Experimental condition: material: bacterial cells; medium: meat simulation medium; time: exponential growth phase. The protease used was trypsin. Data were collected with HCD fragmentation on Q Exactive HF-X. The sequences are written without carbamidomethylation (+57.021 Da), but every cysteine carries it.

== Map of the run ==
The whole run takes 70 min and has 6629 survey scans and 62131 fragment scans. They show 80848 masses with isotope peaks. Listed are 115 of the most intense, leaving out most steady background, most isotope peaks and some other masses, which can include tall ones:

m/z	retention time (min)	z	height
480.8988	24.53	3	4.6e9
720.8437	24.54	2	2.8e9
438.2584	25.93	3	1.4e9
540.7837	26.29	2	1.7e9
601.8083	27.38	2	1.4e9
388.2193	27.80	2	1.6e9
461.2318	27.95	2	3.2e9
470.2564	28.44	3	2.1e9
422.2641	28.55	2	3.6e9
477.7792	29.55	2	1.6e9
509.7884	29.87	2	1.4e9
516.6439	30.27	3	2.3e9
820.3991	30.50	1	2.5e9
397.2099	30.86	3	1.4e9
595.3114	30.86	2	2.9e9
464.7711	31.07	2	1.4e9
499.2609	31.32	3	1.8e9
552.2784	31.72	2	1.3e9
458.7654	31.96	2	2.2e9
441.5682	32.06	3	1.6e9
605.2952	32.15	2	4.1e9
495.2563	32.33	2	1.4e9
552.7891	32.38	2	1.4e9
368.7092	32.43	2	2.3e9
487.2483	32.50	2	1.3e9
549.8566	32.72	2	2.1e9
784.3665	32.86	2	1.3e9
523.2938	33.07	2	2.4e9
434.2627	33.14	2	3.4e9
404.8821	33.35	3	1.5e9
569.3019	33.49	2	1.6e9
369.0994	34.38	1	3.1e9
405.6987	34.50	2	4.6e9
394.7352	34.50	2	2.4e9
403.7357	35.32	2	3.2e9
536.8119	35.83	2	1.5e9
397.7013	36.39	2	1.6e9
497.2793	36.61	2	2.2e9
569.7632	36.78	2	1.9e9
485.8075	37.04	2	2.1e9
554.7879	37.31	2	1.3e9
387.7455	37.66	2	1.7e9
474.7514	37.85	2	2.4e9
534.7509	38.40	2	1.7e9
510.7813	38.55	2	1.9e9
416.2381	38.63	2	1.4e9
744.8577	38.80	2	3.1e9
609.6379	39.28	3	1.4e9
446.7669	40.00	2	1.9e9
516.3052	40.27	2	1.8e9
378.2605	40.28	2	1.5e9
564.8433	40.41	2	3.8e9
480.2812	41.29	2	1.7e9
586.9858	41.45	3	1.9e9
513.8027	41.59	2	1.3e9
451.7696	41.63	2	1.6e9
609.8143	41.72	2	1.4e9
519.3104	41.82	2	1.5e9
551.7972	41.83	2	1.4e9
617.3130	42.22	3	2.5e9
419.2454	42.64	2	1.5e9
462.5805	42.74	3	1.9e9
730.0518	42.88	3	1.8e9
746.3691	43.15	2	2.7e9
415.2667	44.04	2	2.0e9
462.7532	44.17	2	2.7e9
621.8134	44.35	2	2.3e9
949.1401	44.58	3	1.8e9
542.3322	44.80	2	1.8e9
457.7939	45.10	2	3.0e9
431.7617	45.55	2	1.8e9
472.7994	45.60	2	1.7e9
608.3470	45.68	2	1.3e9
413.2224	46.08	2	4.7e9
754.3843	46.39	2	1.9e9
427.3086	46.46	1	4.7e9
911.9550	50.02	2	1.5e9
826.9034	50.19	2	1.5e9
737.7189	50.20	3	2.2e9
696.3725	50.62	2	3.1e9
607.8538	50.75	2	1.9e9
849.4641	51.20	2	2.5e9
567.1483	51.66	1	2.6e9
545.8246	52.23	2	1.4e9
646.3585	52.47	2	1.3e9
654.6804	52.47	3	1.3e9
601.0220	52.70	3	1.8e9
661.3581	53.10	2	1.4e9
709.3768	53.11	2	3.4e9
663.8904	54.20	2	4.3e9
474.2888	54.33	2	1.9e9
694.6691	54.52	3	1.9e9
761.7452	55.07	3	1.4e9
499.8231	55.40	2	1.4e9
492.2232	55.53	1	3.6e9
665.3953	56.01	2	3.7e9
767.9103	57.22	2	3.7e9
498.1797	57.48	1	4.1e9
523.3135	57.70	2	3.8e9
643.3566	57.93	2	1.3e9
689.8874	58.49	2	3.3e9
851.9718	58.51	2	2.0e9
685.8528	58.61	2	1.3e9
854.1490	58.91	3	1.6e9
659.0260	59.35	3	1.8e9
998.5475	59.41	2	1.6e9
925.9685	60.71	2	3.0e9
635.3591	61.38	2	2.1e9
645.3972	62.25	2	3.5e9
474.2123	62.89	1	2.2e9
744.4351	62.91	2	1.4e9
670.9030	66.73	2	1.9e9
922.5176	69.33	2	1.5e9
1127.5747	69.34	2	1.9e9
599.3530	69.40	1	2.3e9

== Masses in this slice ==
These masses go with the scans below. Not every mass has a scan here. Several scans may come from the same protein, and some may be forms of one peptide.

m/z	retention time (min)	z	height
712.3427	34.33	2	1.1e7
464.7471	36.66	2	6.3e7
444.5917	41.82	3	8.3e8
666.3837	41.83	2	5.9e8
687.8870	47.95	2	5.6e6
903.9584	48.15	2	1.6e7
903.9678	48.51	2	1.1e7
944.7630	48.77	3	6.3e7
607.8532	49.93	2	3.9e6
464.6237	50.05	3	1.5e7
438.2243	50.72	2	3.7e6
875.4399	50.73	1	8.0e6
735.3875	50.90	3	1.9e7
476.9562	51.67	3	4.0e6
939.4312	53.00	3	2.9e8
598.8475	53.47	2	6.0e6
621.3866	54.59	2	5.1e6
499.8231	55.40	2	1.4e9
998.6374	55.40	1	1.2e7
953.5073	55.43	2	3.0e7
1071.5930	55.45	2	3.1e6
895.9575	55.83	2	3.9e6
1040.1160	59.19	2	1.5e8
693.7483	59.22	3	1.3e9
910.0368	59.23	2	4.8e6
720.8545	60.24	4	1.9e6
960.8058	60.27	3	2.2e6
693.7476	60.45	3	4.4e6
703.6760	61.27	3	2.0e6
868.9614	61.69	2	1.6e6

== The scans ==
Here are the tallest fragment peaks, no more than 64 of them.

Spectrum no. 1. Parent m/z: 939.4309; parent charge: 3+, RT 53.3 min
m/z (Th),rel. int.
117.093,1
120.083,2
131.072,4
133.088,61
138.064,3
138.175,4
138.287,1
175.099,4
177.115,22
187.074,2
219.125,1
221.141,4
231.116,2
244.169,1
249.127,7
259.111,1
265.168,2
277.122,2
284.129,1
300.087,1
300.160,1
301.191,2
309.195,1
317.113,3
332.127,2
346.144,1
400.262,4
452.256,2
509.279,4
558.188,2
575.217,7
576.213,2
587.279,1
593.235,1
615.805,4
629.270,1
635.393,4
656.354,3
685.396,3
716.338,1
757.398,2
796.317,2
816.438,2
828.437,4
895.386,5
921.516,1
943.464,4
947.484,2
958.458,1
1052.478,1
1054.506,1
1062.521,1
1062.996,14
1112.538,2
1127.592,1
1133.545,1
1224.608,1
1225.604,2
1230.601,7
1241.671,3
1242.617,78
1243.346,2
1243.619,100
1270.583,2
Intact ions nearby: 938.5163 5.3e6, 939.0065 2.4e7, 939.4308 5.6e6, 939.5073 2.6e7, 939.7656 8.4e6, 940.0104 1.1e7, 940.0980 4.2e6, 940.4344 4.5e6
First choice: EFSNDVPTETHDDVPADMMGLDVGPK
P(correct): 90%
Protein: Phosphoglycerate kinase (pgk, A0AAW9JT32)
Matched peaks:
120.08  F immonium
244.17  y2
249.13  a2
259.11  b2-H2O
277.12  b2
301.19  y3
346.14  b3-H2O
400.26  y4
575.22  b5-H2O
615.81  y12²⁺
685.40  y7
816.44  y8
947.48  y9
1063.00  y20²⁺
1112.54  y21²⁺
1133.55  y11
1230.60  y12
1270.58  y24²⁺

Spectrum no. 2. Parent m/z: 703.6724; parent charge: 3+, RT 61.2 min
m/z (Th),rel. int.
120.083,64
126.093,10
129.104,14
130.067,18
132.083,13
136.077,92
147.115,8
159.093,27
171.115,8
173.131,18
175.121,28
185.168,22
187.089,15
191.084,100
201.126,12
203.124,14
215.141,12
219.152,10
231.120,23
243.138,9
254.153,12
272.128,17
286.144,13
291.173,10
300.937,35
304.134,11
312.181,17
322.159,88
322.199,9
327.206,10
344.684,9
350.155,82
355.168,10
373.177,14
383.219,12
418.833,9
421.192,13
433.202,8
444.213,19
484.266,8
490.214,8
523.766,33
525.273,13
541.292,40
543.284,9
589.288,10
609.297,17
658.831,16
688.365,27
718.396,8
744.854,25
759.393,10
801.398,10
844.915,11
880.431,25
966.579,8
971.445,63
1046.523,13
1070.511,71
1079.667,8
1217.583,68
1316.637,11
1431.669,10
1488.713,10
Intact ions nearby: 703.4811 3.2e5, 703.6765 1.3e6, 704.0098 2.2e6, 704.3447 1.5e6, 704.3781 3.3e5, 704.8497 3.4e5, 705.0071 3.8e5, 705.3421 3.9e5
First choice: YWASLGDVFVN(-nh3)DAFGTAHR
P(correct): 75%
Protein: Phosphoglycerate kinase (pgk, A0AAW9JT32), if the peptide is right
Matched peaks:
120.08  F immonium
136.08  Y immonium
159.09  W immonium
171.12  LG internal
173.13  SL-CO internal
175.12  y1
201.13  SL internal
272.13  GDV internal
286.14  LGD internal
312.18  y2
322.16  a2
344.68  y6²⁺
350.16  b2
373.18  SLGD internal
383.22  y3
421.19  b3
484.27  y4
490.21  b4-H2O
541.29  y5
609.30  y11²⁺
658.83  y12²⁺
688.37  y6
744.85  y14²⁺
759.39  y7
801.40  y15²⁺
844.92  y16²⁺
880.43  y17²⁺
971.45  y9
1070.51  y10
1217.58  y11
1431.67  y13
1488.71  y14

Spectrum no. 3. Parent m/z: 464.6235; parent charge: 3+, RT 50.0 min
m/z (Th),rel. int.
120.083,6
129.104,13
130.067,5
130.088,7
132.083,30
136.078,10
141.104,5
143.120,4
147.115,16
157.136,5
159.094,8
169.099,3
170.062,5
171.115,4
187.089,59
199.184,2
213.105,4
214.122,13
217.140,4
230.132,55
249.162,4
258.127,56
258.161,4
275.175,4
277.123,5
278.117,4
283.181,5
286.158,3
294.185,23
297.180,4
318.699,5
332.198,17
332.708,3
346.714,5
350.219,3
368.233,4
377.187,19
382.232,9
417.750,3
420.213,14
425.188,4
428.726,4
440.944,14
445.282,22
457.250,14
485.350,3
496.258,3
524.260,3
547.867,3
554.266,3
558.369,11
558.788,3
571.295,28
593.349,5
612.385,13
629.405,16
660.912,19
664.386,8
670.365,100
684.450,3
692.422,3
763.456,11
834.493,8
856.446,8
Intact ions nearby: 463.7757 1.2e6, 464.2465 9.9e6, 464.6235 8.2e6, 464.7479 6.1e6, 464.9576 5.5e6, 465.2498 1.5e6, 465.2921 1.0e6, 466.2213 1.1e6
First choice: APERPLVAILGGAK
P(correct): 99%
Protein: Phosphoglycerate kinase (pgk, A0AAW9JT32)
Matched peaks:
129.10  y1-H2O
130.09  y1-NH3
141.10  a2
147.12  y1
169.10  b2
275.18  y3
332.20  y4
382.23  b7²⁺
417.75  b8²⁺
440.94  y13³⁺
445.28  y5
547.87  y11²⁺
558.37  y6
593.35  PERPL internal
612.39  y12²⁺
629.41  y7
660.91  y13²⁺
664.39  b6
692.42  PERPLV internal
763.46  b7
834.49  b8

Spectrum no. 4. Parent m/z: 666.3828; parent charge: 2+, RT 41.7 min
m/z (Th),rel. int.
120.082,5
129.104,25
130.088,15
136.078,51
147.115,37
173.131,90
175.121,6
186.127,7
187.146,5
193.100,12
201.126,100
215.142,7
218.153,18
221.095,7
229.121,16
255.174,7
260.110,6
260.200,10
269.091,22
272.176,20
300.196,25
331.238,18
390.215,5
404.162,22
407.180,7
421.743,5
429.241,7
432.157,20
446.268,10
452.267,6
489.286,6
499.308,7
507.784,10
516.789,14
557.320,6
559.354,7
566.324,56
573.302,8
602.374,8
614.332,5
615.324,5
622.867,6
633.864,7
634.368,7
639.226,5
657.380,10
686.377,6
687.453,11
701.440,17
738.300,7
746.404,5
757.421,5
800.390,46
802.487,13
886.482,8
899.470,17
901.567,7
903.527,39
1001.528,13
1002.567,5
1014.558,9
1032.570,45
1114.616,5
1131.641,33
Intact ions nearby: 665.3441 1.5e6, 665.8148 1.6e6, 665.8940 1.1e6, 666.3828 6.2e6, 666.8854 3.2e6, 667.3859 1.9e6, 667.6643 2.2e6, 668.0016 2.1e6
First choice: SLVETDKIDLAK
P(correct): 99%
Protein: Phosphoglycerate kinase (pgk, A0AAW9JT32)
Matched peaks:
129.10  y1-H2O
130.09  y1-NH3
147.12  y1
173.13  a2
201.13  b2
218.15  y2
229.12  VE internal
300.20  b3
331.24  y3
429.24  b4
446.27  y4
452.27  y8²⁺
507.78  y9-H2O²⁺
516.79  y9²⁺
557.32  y10-H2O²⁺
559.35  y5
566.32  y10²⁺
622.87  y11²⁺
657.38  precursor-H2O²⁺
687.45  y6
903.53  y8
1001.53  b9
1014.56  y9-H2O
1032.57  y9
1114.62  b10
1131.64  y10

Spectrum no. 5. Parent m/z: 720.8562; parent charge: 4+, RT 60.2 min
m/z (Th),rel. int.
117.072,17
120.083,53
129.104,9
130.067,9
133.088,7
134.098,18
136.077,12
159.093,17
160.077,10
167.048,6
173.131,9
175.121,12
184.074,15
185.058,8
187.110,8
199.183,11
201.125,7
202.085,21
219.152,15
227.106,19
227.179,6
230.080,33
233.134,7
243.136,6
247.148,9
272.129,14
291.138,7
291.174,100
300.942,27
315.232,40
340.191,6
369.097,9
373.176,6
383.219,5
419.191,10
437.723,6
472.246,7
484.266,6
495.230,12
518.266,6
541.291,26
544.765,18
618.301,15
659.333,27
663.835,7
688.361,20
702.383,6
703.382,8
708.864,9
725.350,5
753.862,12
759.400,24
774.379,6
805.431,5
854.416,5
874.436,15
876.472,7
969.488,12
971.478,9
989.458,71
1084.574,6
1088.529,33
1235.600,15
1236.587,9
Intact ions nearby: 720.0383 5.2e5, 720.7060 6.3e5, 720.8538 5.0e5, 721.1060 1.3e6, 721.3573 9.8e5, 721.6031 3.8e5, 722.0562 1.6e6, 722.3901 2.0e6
First choice: NDPELGKYWASLGDVFVN(deam)DAFGTAHR
P(correct): 90%
Protein: Phosphoglycerate kinase (pgk, A0AAW9JT32)
Matched peaks:
120.08  F immonium
136.08  Y immonium
159.09  W immonium
173.13  SL-CO internal
175.12  y1
201.13  SL internal
202.09  a2
219.15  VF-CO internal
227.11  PE internal
230.08  b2
243.14  EL internal
247.15  VF internal
272.13  GDV internal
340.19  PEL internal
373.18  SLGD internal
383.22  y3
484.27  y4
495.23  y9²⁺
541.29  y5
544.77  y10²⁺
618.30  y11²⁺
688.36  y6
725.35  y13²⁺
753.86  y14²⁺
759.40  y7
874.44  y8
989.46  y9
1088.53  y10
1235.60  y11

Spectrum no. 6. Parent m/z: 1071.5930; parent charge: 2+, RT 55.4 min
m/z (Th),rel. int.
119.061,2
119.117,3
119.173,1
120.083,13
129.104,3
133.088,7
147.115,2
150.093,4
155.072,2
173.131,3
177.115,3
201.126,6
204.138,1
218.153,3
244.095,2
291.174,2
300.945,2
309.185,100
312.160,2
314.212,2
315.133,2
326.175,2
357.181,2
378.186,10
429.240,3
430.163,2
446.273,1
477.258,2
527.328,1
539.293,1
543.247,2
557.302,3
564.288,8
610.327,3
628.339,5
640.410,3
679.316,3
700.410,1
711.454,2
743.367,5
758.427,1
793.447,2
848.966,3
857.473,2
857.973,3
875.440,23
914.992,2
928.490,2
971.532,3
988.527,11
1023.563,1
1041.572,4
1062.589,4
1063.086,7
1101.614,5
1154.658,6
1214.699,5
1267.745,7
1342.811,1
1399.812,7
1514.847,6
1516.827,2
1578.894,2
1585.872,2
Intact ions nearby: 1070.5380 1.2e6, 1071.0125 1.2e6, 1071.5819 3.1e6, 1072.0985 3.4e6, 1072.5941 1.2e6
First choice: SLLDQAN(deam)GKLILPVDSVCAK
P(correct): 99%
Protein: Phosphoglycerate kinase (pgk, A0AAW9JT32)
Matched peaks:
129.10  y1-H2O
147.12  y1
173.13  a2
201.13  b2
218.15  y2
244.10  DQ internal
312.16  PVD internal
314.21  b3
315.13  DQA internal
357.18  LDQ internal
378.19  y3
429.24  b4
430.16  DQAN(deam) internal
477.26  y4
539.29  b5-H2O
557.30  b5
564.29  y5
610.33  b6-H2O
628.34  b6
679.32  y6
700.41  y13²⁺
743.37  b7
793.45  y15²⁺
848.97  y16-NH3²⁺
857.47  y16²⁺
857.97  y16²⁺ isotope
875.44  y8
914.99  y17²⁺
928.49  b9
971.53  y18²⁺
988.53  y9
1023.56  b10-H2O
1041.57  b10
1062.59  precursor-H2O²⁺
1063.09  precursor-NH3²⁺
1101.61  y10
1154.66  b11
1214.70  y11
1267.75  b12
1399.81  y13
1514.85  y14
1578.89  b15
1585.87  y15

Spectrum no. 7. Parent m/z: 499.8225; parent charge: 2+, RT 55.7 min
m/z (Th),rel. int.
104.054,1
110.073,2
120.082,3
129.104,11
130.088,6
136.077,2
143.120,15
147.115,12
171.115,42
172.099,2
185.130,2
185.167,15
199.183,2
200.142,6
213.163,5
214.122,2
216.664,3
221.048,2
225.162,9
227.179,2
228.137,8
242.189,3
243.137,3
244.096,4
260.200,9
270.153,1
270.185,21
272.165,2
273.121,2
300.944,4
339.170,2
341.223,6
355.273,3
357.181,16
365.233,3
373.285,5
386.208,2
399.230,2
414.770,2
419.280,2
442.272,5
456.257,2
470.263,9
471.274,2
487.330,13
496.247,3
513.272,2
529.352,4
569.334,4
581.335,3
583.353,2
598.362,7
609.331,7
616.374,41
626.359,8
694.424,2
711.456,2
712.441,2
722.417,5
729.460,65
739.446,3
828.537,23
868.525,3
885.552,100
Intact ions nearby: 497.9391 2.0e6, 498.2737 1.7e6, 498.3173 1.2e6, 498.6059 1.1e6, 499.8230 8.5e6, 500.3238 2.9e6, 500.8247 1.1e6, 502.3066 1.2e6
First choice: IGVIENLLK
P(correct): 99%
Protein: Phosphoglycerate kinase (pgk, A0AAW9JT32)
Matched peaks:
129.10  y1-H2O
130.09  y1-NH3
143.12  a2
147.12  y1
171.12  b2
185.17  VI-CO internal
199.18  LL-CO internal
200.14  NL-CO internal
213.16  VI internal
227.18  LL internal
228.14  NL internal
242.19  a3
243.14  IE internal
244.10  EN internal
260.20  y2
270.19  b3
339.17  IEN-H2O internal
341.22  NLL internal
355.27  y3-H2O
357.18  IEN internal
365.23  y6²⁺
373.29  y3
399.23  GVIE internal
414.77  y7²⁺
470.26  IENL internal
487.33  y4
598.36  y5-H2O
609.33  b6-NH3
616.37  y5
626.36  b6
711.46  y6-H2O
722.42  b7-NH3
729.46  y6
739.45  b7
828.54  y7
868.53  y8-NH3
885.55  y8

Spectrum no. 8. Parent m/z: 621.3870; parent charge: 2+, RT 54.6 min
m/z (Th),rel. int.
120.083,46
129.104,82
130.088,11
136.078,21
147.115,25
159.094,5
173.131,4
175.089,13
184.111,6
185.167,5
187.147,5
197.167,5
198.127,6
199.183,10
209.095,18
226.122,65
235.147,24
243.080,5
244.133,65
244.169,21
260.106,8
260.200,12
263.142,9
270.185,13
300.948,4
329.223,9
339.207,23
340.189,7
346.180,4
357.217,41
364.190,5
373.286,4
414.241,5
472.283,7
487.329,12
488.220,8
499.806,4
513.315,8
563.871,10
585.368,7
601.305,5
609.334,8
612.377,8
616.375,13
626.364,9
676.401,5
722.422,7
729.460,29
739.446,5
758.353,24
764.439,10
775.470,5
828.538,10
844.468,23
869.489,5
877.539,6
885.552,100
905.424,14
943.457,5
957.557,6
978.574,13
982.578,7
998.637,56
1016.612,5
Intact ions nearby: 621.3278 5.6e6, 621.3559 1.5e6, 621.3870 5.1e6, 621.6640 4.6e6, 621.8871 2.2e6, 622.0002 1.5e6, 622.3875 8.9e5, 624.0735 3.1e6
Against scan 7, this peptide measures about 243.13 Da heavier. Recurring here: scan 7's y1, y2, y3, y4, y5, y6 and y8. Moved by the same mass: scan 7's b2 to 414.24 (b4 here), b3 to 513.32 (b5 here), b6 to 869.49 (b8 here), b7 to 982.58 (b9 here).
First choice: DKIGVIENLLK
P(correct): 99%
Protein: Phosphoglycerate kinase (pgk, A0AAW9JT32)
Matched peaks:
129.10  y1-H2O
130.09  y1-NH3
147.12  y1
226.12  b2-H2O
244.13  b2
260.20  y2
270.19  IGV internal
329.22  a3
339.21  b3-H2O
340.19  b3-NH3
357.22  b3
373.29  y3
414.24  b4
487.33  y4
513.32  b5
563.87  y10²⁺
612.38  precursor-H2O²⁺
616.38  y5
729.46  y6
869.49  b8
885.55  y8
982.58  b9
998.64  y9

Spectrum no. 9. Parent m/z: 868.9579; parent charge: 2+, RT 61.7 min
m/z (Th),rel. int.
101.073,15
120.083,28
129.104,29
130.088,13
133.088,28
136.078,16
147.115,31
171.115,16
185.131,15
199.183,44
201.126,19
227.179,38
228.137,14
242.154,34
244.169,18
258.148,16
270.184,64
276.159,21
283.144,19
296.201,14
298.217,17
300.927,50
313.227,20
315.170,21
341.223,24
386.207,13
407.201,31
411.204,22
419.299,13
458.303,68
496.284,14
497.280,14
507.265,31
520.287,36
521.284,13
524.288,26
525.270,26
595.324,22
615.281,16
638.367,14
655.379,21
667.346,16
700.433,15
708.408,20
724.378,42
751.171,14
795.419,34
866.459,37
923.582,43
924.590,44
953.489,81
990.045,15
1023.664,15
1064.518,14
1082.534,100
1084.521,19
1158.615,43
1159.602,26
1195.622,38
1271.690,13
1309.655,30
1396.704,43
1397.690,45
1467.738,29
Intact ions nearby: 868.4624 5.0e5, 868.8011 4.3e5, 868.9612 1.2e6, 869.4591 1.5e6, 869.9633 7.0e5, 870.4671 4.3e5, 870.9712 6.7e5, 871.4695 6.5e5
First choice: VGIASNLESAAGFLMEK
P(correct): 99%
Protein: Phosphoglycerate kinase (pgk, A0AAW9JT32)
Matched peaks:
120.08  F immonium
129.10  a2
130.09  y1-NH3
147.12  y1
171.12  GI internal
185.13  IA internal
228.14  NL internal
242.15  GIA internal
258.15  y2-H2O
270.18  b3
276.16  y2
313.23  a4
315.17  SNL internal
341.22  b4
386.21  IASN internal
407.20  y3
520.29  y4
524.29  b6-H2O
525.27  b6-NH3
638.37  b7-NH3
655.38  b7
724.38  y6
795.42  y7
866.46  y8
953.49  y9
1064.52  y10-H2O
1082.53  y10
1195.62  y11
1309.66  y12
1396.70  y13
1467.74  y14

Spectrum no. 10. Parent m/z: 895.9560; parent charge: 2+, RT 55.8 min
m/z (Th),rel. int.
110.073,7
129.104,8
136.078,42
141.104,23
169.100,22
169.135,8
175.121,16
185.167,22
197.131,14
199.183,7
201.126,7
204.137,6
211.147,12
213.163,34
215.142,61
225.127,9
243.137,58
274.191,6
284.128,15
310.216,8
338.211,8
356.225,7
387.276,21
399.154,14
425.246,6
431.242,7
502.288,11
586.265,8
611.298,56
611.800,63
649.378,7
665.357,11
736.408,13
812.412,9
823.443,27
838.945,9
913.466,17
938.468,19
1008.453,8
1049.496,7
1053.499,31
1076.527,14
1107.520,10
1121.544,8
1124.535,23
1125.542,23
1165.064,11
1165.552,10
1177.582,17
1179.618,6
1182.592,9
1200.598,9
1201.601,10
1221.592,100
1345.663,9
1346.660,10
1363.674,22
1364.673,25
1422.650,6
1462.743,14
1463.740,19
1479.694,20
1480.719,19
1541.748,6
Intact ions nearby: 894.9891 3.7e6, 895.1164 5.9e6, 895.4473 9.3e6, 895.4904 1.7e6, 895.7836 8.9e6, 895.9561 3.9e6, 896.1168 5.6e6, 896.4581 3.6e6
First choice: VLVGGGMTYTFYAAQGR
P(correct): 90%
Protein: Phosphoglycerate kinase (pgk, A0AAW9JT32)
Matched peaks:
136.08  Y immonium
175.12  y1
185.17  a2
213.16  b2
431.24  y4
812.41  y7
913.47  y8
1076.53  y9
1177.58  y10
1422.65  y13
1479.69  y14
1541.75  b15-H2O
Likely interfering peptide: ELISSLYAHEGYVPADDSSFDIVR (3+, m/z 895.11): b2 243.14, y2 274.19, b3 356.23, y3 387.28, y5 649.38, y6 736.41, y7 823.44, y8 938.47, y9 1053.50, y10 1124.54, b11 1200.60, y11 1221.59, b12 1363.67, b13 1462.74

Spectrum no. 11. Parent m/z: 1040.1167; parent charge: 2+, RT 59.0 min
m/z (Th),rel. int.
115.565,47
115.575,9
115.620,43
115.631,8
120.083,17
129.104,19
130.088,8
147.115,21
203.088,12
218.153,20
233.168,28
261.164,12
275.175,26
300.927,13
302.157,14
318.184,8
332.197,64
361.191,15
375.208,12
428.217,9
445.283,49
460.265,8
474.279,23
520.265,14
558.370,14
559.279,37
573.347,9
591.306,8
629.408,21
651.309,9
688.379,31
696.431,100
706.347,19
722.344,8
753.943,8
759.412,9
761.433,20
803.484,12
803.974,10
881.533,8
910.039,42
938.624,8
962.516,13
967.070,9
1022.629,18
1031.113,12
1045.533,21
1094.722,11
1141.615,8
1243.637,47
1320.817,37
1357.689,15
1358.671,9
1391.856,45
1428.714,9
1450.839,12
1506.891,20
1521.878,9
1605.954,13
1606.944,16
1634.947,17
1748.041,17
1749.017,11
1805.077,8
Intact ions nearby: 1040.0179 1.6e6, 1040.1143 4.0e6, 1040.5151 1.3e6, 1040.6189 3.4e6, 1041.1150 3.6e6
Compared with scan 3, the neutral mass is about 687.37 Da heavier. The peaks in common include scan 3's y1, y3, y4, y5, y6 and y7. Shifted by that mass, divided by the ion's charge: that scan's b8²⁺ to 761.43 (b15²⁺ here).
First choice: FIGGVVDAPERPLVAILGGAK
P(correct): 99%
Protein: Phosphoglycerate kinase (pgk, A0AAW9JT32)
Matched peaks:
120.08  F immonium
129.10  y1-H2O
130.09  y1-NH3
147.12  y1
218.15  y2
233.17  a2
261.16  b2
275.18  y3
318.18  b3
332.20  y4
375.21  b4
445.28  y5
474.28  b5
558.37  y6
573.35  b6
629.41  y7
688.38  b7
696.43  y14²⁺
753.94  y15²⁺
759.41  b8
761.43  b15²⁺
803.48  y16²⁺
881.53  y18²⁺
910.04  y19²⁺
938.62  y10
967.07  b20²⁺
1031.11  precursor-H2O²⁺
1094.72  y11
1141.62  b11
1320.82  y13
1391.86  y14
1506.89  y15
1605.95  y16
1606.94  a16
1634.95  b16
1748.04  b17
Likely interfering peptide: AMVFAMANPTPEIFPDEAK (2+, m/z 1040.02): b2 203.09, b3 302.16, b5 520.27, y5 559.28, b6 651.31, y6 706.35, b7 722.34, y9 1045.53, y11 1243.64, y12 1357.69, y13 1428.71

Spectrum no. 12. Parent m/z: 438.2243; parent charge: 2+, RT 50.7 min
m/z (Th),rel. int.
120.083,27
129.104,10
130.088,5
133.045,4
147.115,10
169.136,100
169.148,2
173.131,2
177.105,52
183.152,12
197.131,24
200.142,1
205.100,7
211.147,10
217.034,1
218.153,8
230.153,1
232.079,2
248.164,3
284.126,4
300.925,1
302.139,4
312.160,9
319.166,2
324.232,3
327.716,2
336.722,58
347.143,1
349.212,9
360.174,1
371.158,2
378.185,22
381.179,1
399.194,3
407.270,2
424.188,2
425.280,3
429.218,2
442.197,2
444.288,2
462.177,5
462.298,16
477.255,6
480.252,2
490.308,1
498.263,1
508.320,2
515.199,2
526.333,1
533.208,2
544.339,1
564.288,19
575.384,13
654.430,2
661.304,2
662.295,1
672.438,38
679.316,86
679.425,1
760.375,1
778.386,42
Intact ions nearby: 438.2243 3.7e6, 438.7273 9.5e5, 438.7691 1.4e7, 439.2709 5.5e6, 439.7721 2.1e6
Compared with scan 6, this peptide measures about 1266.74 Da lighter. Recurring here: that scan's y1, y2, y3, y4, y5 and y6. Shifted by that mass: that scan's b15 to 312.16 (b3 here).
First choice: PVDSVCAK
P(correct): 99%
Protein: Phosphoglycerate kinase (pgk, A0AAW9JT32)
Matched peaks:
129.10  y1-H2O
130.09  y1-NH3
133.05  C(cam) immonium
147.12  y1
169.14  a2
197.13  b2
200.14  y2-H2O
218.15  y2
232.08  CA internal
284.13  VDS-H2O internal
302.14  VDS internal
312.16  b3
347.14  SVC internal
360.17  y3-H2O
378.19  y3
381.18  b4-H2O
399.19  b4
429.22  precursor-H2O²⁺
477.26  y4
480.25  b5-H2O
498.26  b5
564.29  y5
661.30  y6-H2O
662.30  y6-NH3
679.32  y6
760.38  y7-H2O
778.39  y7

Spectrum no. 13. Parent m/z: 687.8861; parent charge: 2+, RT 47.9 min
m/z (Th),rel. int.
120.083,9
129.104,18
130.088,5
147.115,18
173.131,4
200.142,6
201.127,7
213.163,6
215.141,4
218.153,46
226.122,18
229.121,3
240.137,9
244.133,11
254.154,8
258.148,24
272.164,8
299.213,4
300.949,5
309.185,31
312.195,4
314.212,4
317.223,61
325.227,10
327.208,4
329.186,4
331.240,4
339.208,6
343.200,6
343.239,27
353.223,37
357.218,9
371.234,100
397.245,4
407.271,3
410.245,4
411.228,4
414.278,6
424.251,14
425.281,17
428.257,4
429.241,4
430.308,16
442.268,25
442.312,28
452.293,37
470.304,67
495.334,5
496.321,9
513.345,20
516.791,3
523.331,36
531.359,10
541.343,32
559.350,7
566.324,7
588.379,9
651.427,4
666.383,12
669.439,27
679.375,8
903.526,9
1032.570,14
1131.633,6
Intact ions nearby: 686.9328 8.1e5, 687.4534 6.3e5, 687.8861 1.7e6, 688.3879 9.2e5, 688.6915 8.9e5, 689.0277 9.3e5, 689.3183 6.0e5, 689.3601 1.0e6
Compared with scan 4, this peptide measures about 43.01 Da heavier. Shared peaks include that scan's y2, y3, y5, y8, y9, y9²⁺, y10 and y10²⁺. Moved by the same mass: scan 4's b2 to 244.13, b3 to 343.20.
First choice: (carb)-SLVETDKIDLAK
P(correct): 90%
Protein: Phosphoglycerate kinase (pgk, A0AAW9JT32)
Matched peaks:
129.10  y1-H2O
130.09  y1-NH3
147.12  y1
200.14  y2-H2O
201.13  y2-NH3
218.15  y2
226.12  b2-H2O
244.13  b2
314.21  y3-NH3
331.24  y3
343.20  b3
357.22  DKI internal
428.26  y4-H2O
429.24  y4-NH3
470.30  KIDL internal
516.79  y9²⁺
541.34  y5-H2O
559.35  y5
566.32  y10²⁺
669.44  y6-H2O
679.38  precursor-NH3²⁺
903.53  y8
1032.57  y9
1131.63  y10

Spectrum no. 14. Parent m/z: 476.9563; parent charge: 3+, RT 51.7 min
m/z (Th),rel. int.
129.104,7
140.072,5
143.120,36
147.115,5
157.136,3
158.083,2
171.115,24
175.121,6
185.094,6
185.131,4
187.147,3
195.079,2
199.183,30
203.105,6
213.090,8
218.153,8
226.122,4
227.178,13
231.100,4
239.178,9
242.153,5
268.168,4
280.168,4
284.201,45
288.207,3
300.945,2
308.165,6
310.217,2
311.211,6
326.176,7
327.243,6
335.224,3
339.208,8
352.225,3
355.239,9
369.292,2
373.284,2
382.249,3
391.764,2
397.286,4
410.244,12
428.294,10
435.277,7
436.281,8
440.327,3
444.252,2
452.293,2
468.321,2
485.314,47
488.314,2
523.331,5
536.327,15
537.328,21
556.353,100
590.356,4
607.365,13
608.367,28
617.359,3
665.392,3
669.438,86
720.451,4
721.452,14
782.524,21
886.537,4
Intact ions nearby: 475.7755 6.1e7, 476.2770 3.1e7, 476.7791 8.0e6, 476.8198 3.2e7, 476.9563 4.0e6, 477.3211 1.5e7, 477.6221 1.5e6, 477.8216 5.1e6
First choice: VSDKIGVIEN(deam)LLK
P(correct): 50%
Protein: Phosphoglycerate kinase (pgk, A0AAW9JT32), if the peptide is right
Matched peaks:
129.10  y1-H2O
147.12  y1
187.15  y3²⁺
373.28  y3
488.31  y4
617.36  y5
665.39  y12²⁺
886.54  y8

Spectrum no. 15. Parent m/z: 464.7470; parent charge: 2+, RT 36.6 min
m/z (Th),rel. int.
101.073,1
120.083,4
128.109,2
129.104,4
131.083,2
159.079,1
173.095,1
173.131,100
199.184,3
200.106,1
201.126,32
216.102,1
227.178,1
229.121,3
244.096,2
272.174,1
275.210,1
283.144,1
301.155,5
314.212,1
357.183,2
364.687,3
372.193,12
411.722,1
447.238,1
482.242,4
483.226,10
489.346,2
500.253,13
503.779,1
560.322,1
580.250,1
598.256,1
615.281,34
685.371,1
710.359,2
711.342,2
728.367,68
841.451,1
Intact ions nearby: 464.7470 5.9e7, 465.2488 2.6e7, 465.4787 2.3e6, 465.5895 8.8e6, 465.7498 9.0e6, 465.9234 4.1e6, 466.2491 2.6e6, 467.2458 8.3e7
Against scan 6, this peptide measures about 1213.69 Da lighter. Recurring here: that scan's b2 and b3. Shifted by that mass, divided by the ion's charge: that scan's y14 to 301.16 (y3 here), y18²⁺ to 364.69 (y7²⁺ here).
First choice: SLLDQAN(-nh3)GK
P(correct): 75%
Protein: Phosphoglycerate kinase (pgk, A0AAW9JT32), if the peptide is right
Matched peaks:
101.07  Q immonium
129.10  y1-H2O
173.13  a2
199.18  LL-CO internal
200.11  QA internal
201.13  b2
216.10  DQ-CO internal
227.18  LL internal
229.12  LD internal
244.10  DQ internal
283.14  y3-H2O
301.16  y3
314.21  b3
357.18  LDQ internal
364.69  y7²⁺
372.19  y4
483.23  y5-NH3
500.25  y5
598.26  y6-NH3
615.28  y6
710.36  y7-H2O
711.34  y7-NH3
728.37  y7
841.45  y8

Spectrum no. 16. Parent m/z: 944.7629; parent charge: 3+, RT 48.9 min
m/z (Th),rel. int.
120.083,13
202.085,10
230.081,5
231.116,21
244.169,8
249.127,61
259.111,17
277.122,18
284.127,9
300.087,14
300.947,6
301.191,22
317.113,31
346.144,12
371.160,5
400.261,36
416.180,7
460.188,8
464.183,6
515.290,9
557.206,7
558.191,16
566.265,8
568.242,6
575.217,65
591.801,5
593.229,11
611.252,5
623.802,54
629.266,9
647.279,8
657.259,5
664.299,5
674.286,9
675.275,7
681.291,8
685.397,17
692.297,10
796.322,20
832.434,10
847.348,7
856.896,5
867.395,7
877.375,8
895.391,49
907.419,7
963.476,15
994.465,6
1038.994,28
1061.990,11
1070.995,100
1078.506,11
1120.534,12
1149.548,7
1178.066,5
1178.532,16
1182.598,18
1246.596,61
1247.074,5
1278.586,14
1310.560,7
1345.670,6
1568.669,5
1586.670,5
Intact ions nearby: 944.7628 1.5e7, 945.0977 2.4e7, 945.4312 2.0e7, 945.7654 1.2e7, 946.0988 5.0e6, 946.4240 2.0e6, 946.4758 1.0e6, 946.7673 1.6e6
Relative to scan 1, this peptide measures about 16.00 Da heavier. Recurring here: scan 1's b2, y2, y3, y4 and y7. Shifted by that mass, divided by the ion's charge: that scan's y8 to 832.43, y9 to 963.48, y11 to 1149.55, y12 to 1246.60, y12²⁺ to 623.80.
First choice: EFSNDVPTETHDDVPADMM(ox)GLDVGPK
P(correct): 95%
Protein: Phosphoglycerate kinase (pgk, A0AAW9JT32)
Matched peaks:
120.08  F immonium
202.09  SN internal
230.08  ND internal
244.17  y2
249.13  a2
259.11  b2-H2O
277.12  b2
284.13  PAD internal
301.19  y3
317.11  SND internal
346.14  b3-H2O
400.26  y4
416.18  SNDV internal
460.19  b4-H2O
464.18  FSND internal
515.29  y5
566.27  y11-H2O²⁺
575.22  b5-H2O
591.80  y12-CH4SO²⁺
593.23  b5
623.80  y12²⁺
664.30  a6
674.29  b6-H2O
675.28  b6-NH3
681.29  PTETHD internal
685.40  y7
692.30  b6
832.43  y8
856.90  y16²⁺
907.42  y17²⁺
963.48  y9
1038.99  y20-CH4SO²⁺
1061.99  y20-H2O²⁺
1071.00  y20²⁺
1078.51  y10
1120.53  y21²⁺
1149.55  y11
1182.60  y12-CH4SO
1246.60  y12
1278.59  y24²⁺
1345.67  y13
1568.67  b14-H2O
1586.67  b14

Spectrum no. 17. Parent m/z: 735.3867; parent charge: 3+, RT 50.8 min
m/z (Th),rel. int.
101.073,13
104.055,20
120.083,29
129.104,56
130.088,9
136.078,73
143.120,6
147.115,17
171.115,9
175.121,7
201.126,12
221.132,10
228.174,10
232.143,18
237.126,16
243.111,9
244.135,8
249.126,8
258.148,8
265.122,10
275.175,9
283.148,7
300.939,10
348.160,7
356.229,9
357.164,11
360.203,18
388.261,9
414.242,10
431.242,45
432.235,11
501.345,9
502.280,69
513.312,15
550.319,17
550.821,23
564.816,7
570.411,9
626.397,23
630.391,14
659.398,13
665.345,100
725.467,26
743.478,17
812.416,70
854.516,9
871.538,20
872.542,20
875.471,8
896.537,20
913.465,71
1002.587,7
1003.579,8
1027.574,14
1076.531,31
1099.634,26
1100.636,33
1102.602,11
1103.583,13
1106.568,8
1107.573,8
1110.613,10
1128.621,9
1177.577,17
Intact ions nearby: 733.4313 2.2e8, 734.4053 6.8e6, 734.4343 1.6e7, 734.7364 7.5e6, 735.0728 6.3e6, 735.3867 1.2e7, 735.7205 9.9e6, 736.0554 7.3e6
Against scan 10, the neutral mass is about 413.24 Da heavier. The peaks in common include that scan's y1, y4, y7, y8, y9 and y10. Shifted by that mass: scan 10's b2 to 626.40 (b6 here).
First choice: VADKVLVGGGMTYTFYAAQGR
P(correct): 99%
Protein: Phosphoglycerate kinase (pgk, A0AAW9JT32)
Matched peaks:
101.07  Q immonium
104.06  M immonium
120.08  F immonium
136.08  Y immonium
143.12  a2
171.12  b2
175.12  y1
221.13  TF-CO internal
232.14  y2
237.13  TY-CO internal
244.14  DK internal
249.13  TF internal
258.15  a3
265.12  TY internal
360.20  y3
414.24  b4
431.24  y4
502.28  y5
513.31  b5
564.82  b12²⁺
626.40  b6
665.35  y6
725.47  b7
812.42  y7
896.54  b10
913.47  y8
1027.57  b11
1076.53  y9
1110.61  b12-H2O
1128.62  b12
1177.58  y10
Likely interfering peptide: VKQFGVSNQNPMQIELLQK (3+, m/z 734.41): y1 147.12, b2 228.17, y2 275.18, y3 388.26, y4 501.35, y5 630.39, b6 659.40, y6 743.48, y7 871.54, y9 1099.63

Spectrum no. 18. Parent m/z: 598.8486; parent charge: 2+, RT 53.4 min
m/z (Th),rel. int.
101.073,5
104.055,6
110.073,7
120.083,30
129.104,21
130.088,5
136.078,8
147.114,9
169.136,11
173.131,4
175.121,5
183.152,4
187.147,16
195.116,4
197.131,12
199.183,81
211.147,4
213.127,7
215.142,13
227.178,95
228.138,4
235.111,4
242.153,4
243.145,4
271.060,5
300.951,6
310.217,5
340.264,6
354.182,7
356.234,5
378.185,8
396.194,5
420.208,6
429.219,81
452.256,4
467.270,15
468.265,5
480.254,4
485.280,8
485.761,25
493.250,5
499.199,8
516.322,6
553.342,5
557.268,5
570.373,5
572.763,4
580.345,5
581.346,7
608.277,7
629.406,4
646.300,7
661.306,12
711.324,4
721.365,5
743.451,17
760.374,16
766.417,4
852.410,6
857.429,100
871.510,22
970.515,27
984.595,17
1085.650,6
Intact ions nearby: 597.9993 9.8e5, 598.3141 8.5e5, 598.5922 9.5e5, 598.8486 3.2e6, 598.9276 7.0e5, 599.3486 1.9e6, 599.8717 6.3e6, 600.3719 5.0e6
First choice: LILPVD(-h2o)SVCAK
P(correct): 55%
Close rivals: LILPVDS(-h2o)VCAK (confidence 30%)
Same sequence; the site is what is uncertain.
Protein: Phosphoglycerate kinase (pgk, A0AAW9JT32)
Matched peaks (top candidate):
129.10  y1-H2O
130.09  y1-NH3
147.11  y1
169.14  PV-CO internal
183.15  LP-CO internal
197.13  PV internal
199.18  a2
211.15  LP internal
227.18  b2
310.22  LPV internal
340.26  b3
378.19  y3
420.21  y8-H2O²⁺
429.22  y8²⁺
480.25  PVD(-h2o)SV internal
485.76  y9²⁺
661.31  y6
760.37  y7
857.43  y8
970.52  y9

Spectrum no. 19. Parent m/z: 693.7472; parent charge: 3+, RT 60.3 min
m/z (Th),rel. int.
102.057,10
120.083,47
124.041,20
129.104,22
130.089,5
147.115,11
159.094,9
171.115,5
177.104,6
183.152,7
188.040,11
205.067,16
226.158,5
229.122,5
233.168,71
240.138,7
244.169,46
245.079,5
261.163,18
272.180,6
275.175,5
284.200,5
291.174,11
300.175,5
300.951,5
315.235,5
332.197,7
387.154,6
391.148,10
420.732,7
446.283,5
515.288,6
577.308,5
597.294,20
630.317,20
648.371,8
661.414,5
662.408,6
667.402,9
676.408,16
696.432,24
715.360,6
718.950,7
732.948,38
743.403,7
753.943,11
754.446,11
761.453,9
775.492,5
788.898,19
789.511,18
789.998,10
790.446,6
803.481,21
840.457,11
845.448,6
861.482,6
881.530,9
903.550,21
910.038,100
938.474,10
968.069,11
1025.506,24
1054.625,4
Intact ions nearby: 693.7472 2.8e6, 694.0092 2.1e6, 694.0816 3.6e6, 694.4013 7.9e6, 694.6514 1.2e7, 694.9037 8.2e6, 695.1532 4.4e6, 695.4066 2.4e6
Same neutral mass as scan 11, at another charge. The peaks in common include that scan's y1, y3, y4, y14²⁺, y15²⁺, y16²⁺, y18²⁺ and y19²⁺.
First choice: FIGGVVDAPERPLVAILGGAK
P(correct): 90%
Protein: Phosphoglycerate kinase (pgk, A0AAW9JT32)
Matched peaks:
102.06  E immonium
120.08  F immonium
129.10  y1-H2O
130.09  y1-NH3
147.12  y1
233.17  a2
261.16  b2
275.18  y3
284.20  LVA internal
300.18  b3-H2O
332.20  y4
696.43  y14²⁺
753.94  y15²⁺
754.45  y15²⁺ isotope
803.48  y16²⁺
881.53  y18²⁺
910.04  y19²⁺

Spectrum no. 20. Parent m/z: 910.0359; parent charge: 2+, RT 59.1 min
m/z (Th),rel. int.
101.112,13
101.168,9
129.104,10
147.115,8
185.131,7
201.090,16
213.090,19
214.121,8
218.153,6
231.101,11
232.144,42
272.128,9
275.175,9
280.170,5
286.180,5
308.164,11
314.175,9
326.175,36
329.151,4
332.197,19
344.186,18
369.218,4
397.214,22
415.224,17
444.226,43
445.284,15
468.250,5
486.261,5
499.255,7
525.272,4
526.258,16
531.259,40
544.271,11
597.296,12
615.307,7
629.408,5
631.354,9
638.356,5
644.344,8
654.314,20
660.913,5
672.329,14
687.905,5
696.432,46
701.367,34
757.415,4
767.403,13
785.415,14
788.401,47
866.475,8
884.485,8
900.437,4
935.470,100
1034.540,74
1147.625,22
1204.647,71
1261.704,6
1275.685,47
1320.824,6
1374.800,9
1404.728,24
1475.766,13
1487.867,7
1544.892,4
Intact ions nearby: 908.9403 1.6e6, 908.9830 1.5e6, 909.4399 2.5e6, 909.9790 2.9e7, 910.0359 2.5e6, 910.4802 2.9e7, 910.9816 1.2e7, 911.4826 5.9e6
Against scan 11, this peptide measures about 260.16 Da lighter. Shared peaks include scan 11's y1, y2, y3, y4, y5, y7, y13 and y14²⁺. Shifted by that mass, divided by the ion's charge: scan 11's b5 to 214.12 (b3 here), b8 to 499.26 (b6 here), b15²⁺ to 631.35 (b13²⁺ here), b16 to 1374.80 (b14 here), b17 to 1487.87 (b15 here).
First choice: GGVVDAPERPLVAILGGAK
P(correct): 98%
Protein: Phosphoglycerate kinase (pgk, A0AAW9JT32)
Matched peaks:
129.10  y1-H2O
147.12  y1
214.12  b3
218.15  y2
275.18  y3
332.20  y4
445.28  y5
499.26  b6
629.41  y7
631.35  b13²⁺
660.91  y13²⁺
687.91  b14²⁺
696.43  y14²⁺
1261.70  b13
1320.82  y13
1374.80  b14
1487.87  b15
1544.89  b16

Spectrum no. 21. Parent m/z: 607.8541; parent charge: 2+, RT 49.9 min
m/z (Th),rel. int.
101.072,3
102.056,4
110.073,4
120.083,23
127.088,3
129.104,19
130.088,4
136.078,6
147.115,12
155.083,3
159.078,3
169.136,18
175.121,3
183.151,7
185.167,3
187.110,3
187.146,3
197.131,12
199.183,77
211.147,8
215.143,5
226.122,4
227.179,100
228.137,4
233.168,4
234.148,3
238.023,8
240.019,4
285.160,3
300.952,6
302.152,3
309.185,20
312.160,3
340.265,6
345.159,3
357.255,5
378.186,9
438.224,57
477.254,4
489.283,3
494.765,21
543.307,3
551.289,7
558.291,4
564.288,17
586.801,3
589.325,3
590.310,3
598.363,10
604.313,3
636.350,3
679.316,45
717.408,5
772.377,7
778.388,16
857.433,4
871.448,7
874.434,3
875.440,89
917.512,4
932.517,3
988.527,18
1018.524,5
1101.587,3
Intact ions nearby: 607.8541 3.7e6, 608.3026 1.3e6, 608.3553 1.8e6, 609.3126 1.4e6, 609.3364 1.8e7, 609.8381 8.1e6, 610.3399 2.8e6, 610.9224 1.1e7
Against scan 12, this peptide measures about 339.26 Da heavier. The peaks in common include scan 12's y1, y3, y4, y5, y6 and y7.
First choice: LILPVDSVCAK
P(correct): 99%
Protein: Phosphoglycerate kinase (pgk, A0AAW9JT32)
Matched peaks:
129.10  y1-H2O
130.09  y1-NH3
147.12  y1
169.14  PV-CO internal
183.15  LP-CO internal
187.11  SV internal
197.13  PV internal
199.18  a2
211.15  LP internal
227.18  b2
312.16  PVD internal
340.27  b3
378.19  y3
438.22  y8²⁺
477.25  y4
494.77  y9²⁺
564.29  y5
679.32  y6
778.39  y7
857.43  y8-H2O
875.44  y8
988.53  y9

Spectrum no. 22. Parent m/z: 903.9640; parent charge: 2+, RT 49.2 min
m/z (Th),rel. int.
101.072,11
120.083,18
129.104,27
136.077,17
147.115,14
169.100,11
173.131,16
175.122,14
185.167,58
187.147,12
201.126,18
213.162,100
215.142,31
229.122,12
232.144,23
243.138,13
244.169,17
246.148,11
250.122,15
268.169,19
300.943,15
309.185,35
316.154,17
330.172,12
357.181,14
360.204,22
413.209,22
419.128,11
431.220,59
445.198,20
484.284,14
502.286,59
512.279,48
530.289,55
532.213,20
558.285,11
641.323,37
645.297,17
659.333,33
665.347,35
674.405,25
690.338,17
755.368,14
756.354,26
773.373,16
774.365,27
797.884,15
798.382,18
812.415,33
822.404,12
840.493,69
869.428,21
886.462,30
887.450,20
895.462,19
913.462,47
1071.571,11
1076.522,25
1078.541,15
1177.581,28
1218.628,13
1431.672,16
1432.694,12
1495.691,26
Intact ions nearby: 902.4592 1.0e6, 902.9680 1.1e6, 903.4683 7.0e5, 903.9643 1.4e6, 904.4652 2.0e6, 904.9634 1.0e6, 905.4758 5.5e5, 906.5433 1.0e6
Against scan 10, this peptide measures about 16.02 Da heavier. Recurring here: that scan's b2, y1, y7, y8, y9 and y10. Moved by the same mass: scan 10's y14 to 1495.69.
First choice: VLVGGGM(ox)TYTFYAAQGR
P(correct): 90%
Protein: Phosphoglycerate kinase (pgk, A0AAW9JT32)
Matched peaks:
101.07  Q immonium
120.08  F immonium
136.08  Y immonium
175.12  y1
185.17  a2
213.16  b2
232.14  y2
360.20  y3
665.35  y6
797.88  y15²⁺
798.38  y15²⁺ isotope
812.42  y7
913.46  y8
1076.52  y9
1177.58  y10
1495.69  y14

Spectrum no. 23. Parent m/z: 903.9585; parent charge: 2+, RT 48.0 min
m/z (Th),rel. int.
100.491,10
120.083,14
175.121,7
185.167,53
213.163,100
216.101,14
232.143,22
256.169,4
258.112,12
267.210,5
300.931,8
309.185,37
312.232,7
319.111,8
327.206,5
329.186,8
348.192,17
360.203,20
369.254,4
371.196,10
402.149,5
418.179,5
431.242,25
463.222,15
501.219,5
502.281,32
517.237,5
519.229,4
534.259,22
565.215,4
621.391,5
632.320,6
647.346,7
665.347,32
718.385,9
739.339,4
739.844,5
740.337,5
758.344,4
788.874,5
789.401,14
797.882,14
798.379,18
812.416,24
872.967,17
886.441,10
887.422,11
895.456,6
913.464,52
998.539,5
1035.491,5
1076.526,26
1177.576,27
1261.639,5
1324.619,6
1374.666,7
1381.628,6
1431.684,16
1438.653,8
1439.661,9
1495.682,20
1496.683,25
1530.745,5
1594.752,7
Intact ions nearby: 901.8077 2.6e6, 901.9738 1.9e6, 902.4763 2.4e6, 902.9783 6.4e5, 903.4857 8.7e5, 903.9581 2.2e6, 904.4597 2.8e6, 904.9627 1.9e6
Same precursor as scan 22. Recurring here: that scan's y3, y6, y7, y8, y9, y10, y14 and y15²⁺.
First choice: VLVGGGM(ox)TYTFYAAQGR
P(correct): 99%
Protein: Phosphoglycerate kinase (pgk, A0AAW9JT32)
Matched peaks:
120.08  F immonium
175.12  y1
185.17  a2
213.16  b2
232.14  y2
312.23  b3
319.11  GGGM(ox) internal
327.21  LVGG internal
360.20  y3
369.25  b4
431.24  y4
502.28  y5
665.35  y6
739.34  y14-H2O²⁺
739.84  y14-H2O²⁺ isotope
788.87  y15-H2O²⁺
797.88  y15²⁺
798.38  y15²⁺ isotope
812.42  y7
895.46  y8-H2O
913.46  y8
1076.53  y9
1177.58  y10
1324.62  y11
1374.67  y13-CH4SO
1381.63  y12
1431.68  y14-CH4SO
1438.65  y13
1439.66  y13 isotope
1495.68  y14
1496.68  y14 isotope
1530.75  y15-CH4SO
1594.75  y15

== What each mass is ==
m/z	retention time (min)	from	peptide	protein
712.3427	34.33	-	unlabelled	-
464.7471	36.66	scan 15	SLLDQAN(-nh3)GK (uncertain)	pgk, if the peptide is right
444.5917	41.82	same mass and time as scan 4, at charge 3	SLVETDKIDLAK	pgk
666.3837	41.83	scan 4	SLVETDKIDLAK	pgk
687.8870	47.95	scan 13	(carb)-SLVETDKIDLAK	pgk
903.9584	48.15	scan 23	VLVGGGM(ox)TYTFYAAQGR	pgk
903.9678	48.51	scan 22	VLVGGGM(ox)TYTFYAAQGR	pgk
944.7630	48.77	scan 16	EFSNDVPTETHDDVPADMM(ox)GLDVGPK	pgk
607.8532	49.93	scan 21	LILPVDSVCAK	pgk
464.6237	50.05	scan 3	APERPLVAILGGAK	pgk
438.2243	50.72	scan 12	PVDSVCAK	pgk
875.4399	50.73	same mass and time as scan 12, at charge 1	PVDSVCAK	pgk
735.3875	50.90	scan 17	VADKVLVGGGMTYTFYAAQGR	pgk
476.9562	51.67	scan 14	VSDKIGVIEN(deam)LLK (only a guess)	pgk, if the peptide is right
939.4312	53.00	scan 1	EFSNDVPTETHDDVPADMMGLDVGPK	pgk
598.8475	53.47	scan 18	LILPVD(-h2o)SVCAK (site uncertain)	pgk
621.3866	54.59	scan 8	DKIGVIENLLK	pgk
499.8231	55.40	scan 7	IGVIENLLK	pgk
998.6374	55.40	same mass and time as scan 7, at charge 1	IGVIENLLK	pgk
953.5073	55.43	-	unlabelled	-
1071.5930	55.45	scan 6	SLLDQAN(deam)GKLILPVDSVCAK	pgk
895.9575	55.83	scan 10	VLVGGGMTYTFYAAQGR	pgk
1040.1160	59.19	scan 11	FIGGVVDAPERPLVAILGGAK	pgk
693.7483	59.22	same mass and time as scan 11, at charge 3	FIGGVVDAPERPLVAILGGAK	pgk
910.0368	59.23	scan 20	GGVVDAPERPLVAILGGAK	pgk
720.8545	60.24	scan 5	NDPELGKYWASLGDVFVN(deam)DAFGTAHR	pgk
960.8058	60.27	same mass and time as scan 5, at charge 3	NDPELGKYWASLGDVFVN(deam)DAFGTAHR	pgk
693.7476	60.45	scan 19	FIGGVVDAPERPLVAILGGAK	pgk
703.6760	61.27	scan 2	YWASLGDVFVN(-nh3)DAFGTAHR (uncertain)	pgk, if the peptide is right
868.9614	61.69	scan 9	VGIASNLESAAGFLMEK	pgk

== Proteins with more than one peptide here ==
- Scans 1, 3, 4, 5, 6, 7, 8, 9, 10, 11, 12, 13, 16, 17, 18, 19, 20, 21, 22 and 23: 14 peptides of Phosphoglycerate kinase (pgk, A0AAW9JT32). These scans cover residues 131-156, 162-178, 182-202, 205-236 and 241-298 of its 394 residues. Scans 2, 14 and 15 may belong here too.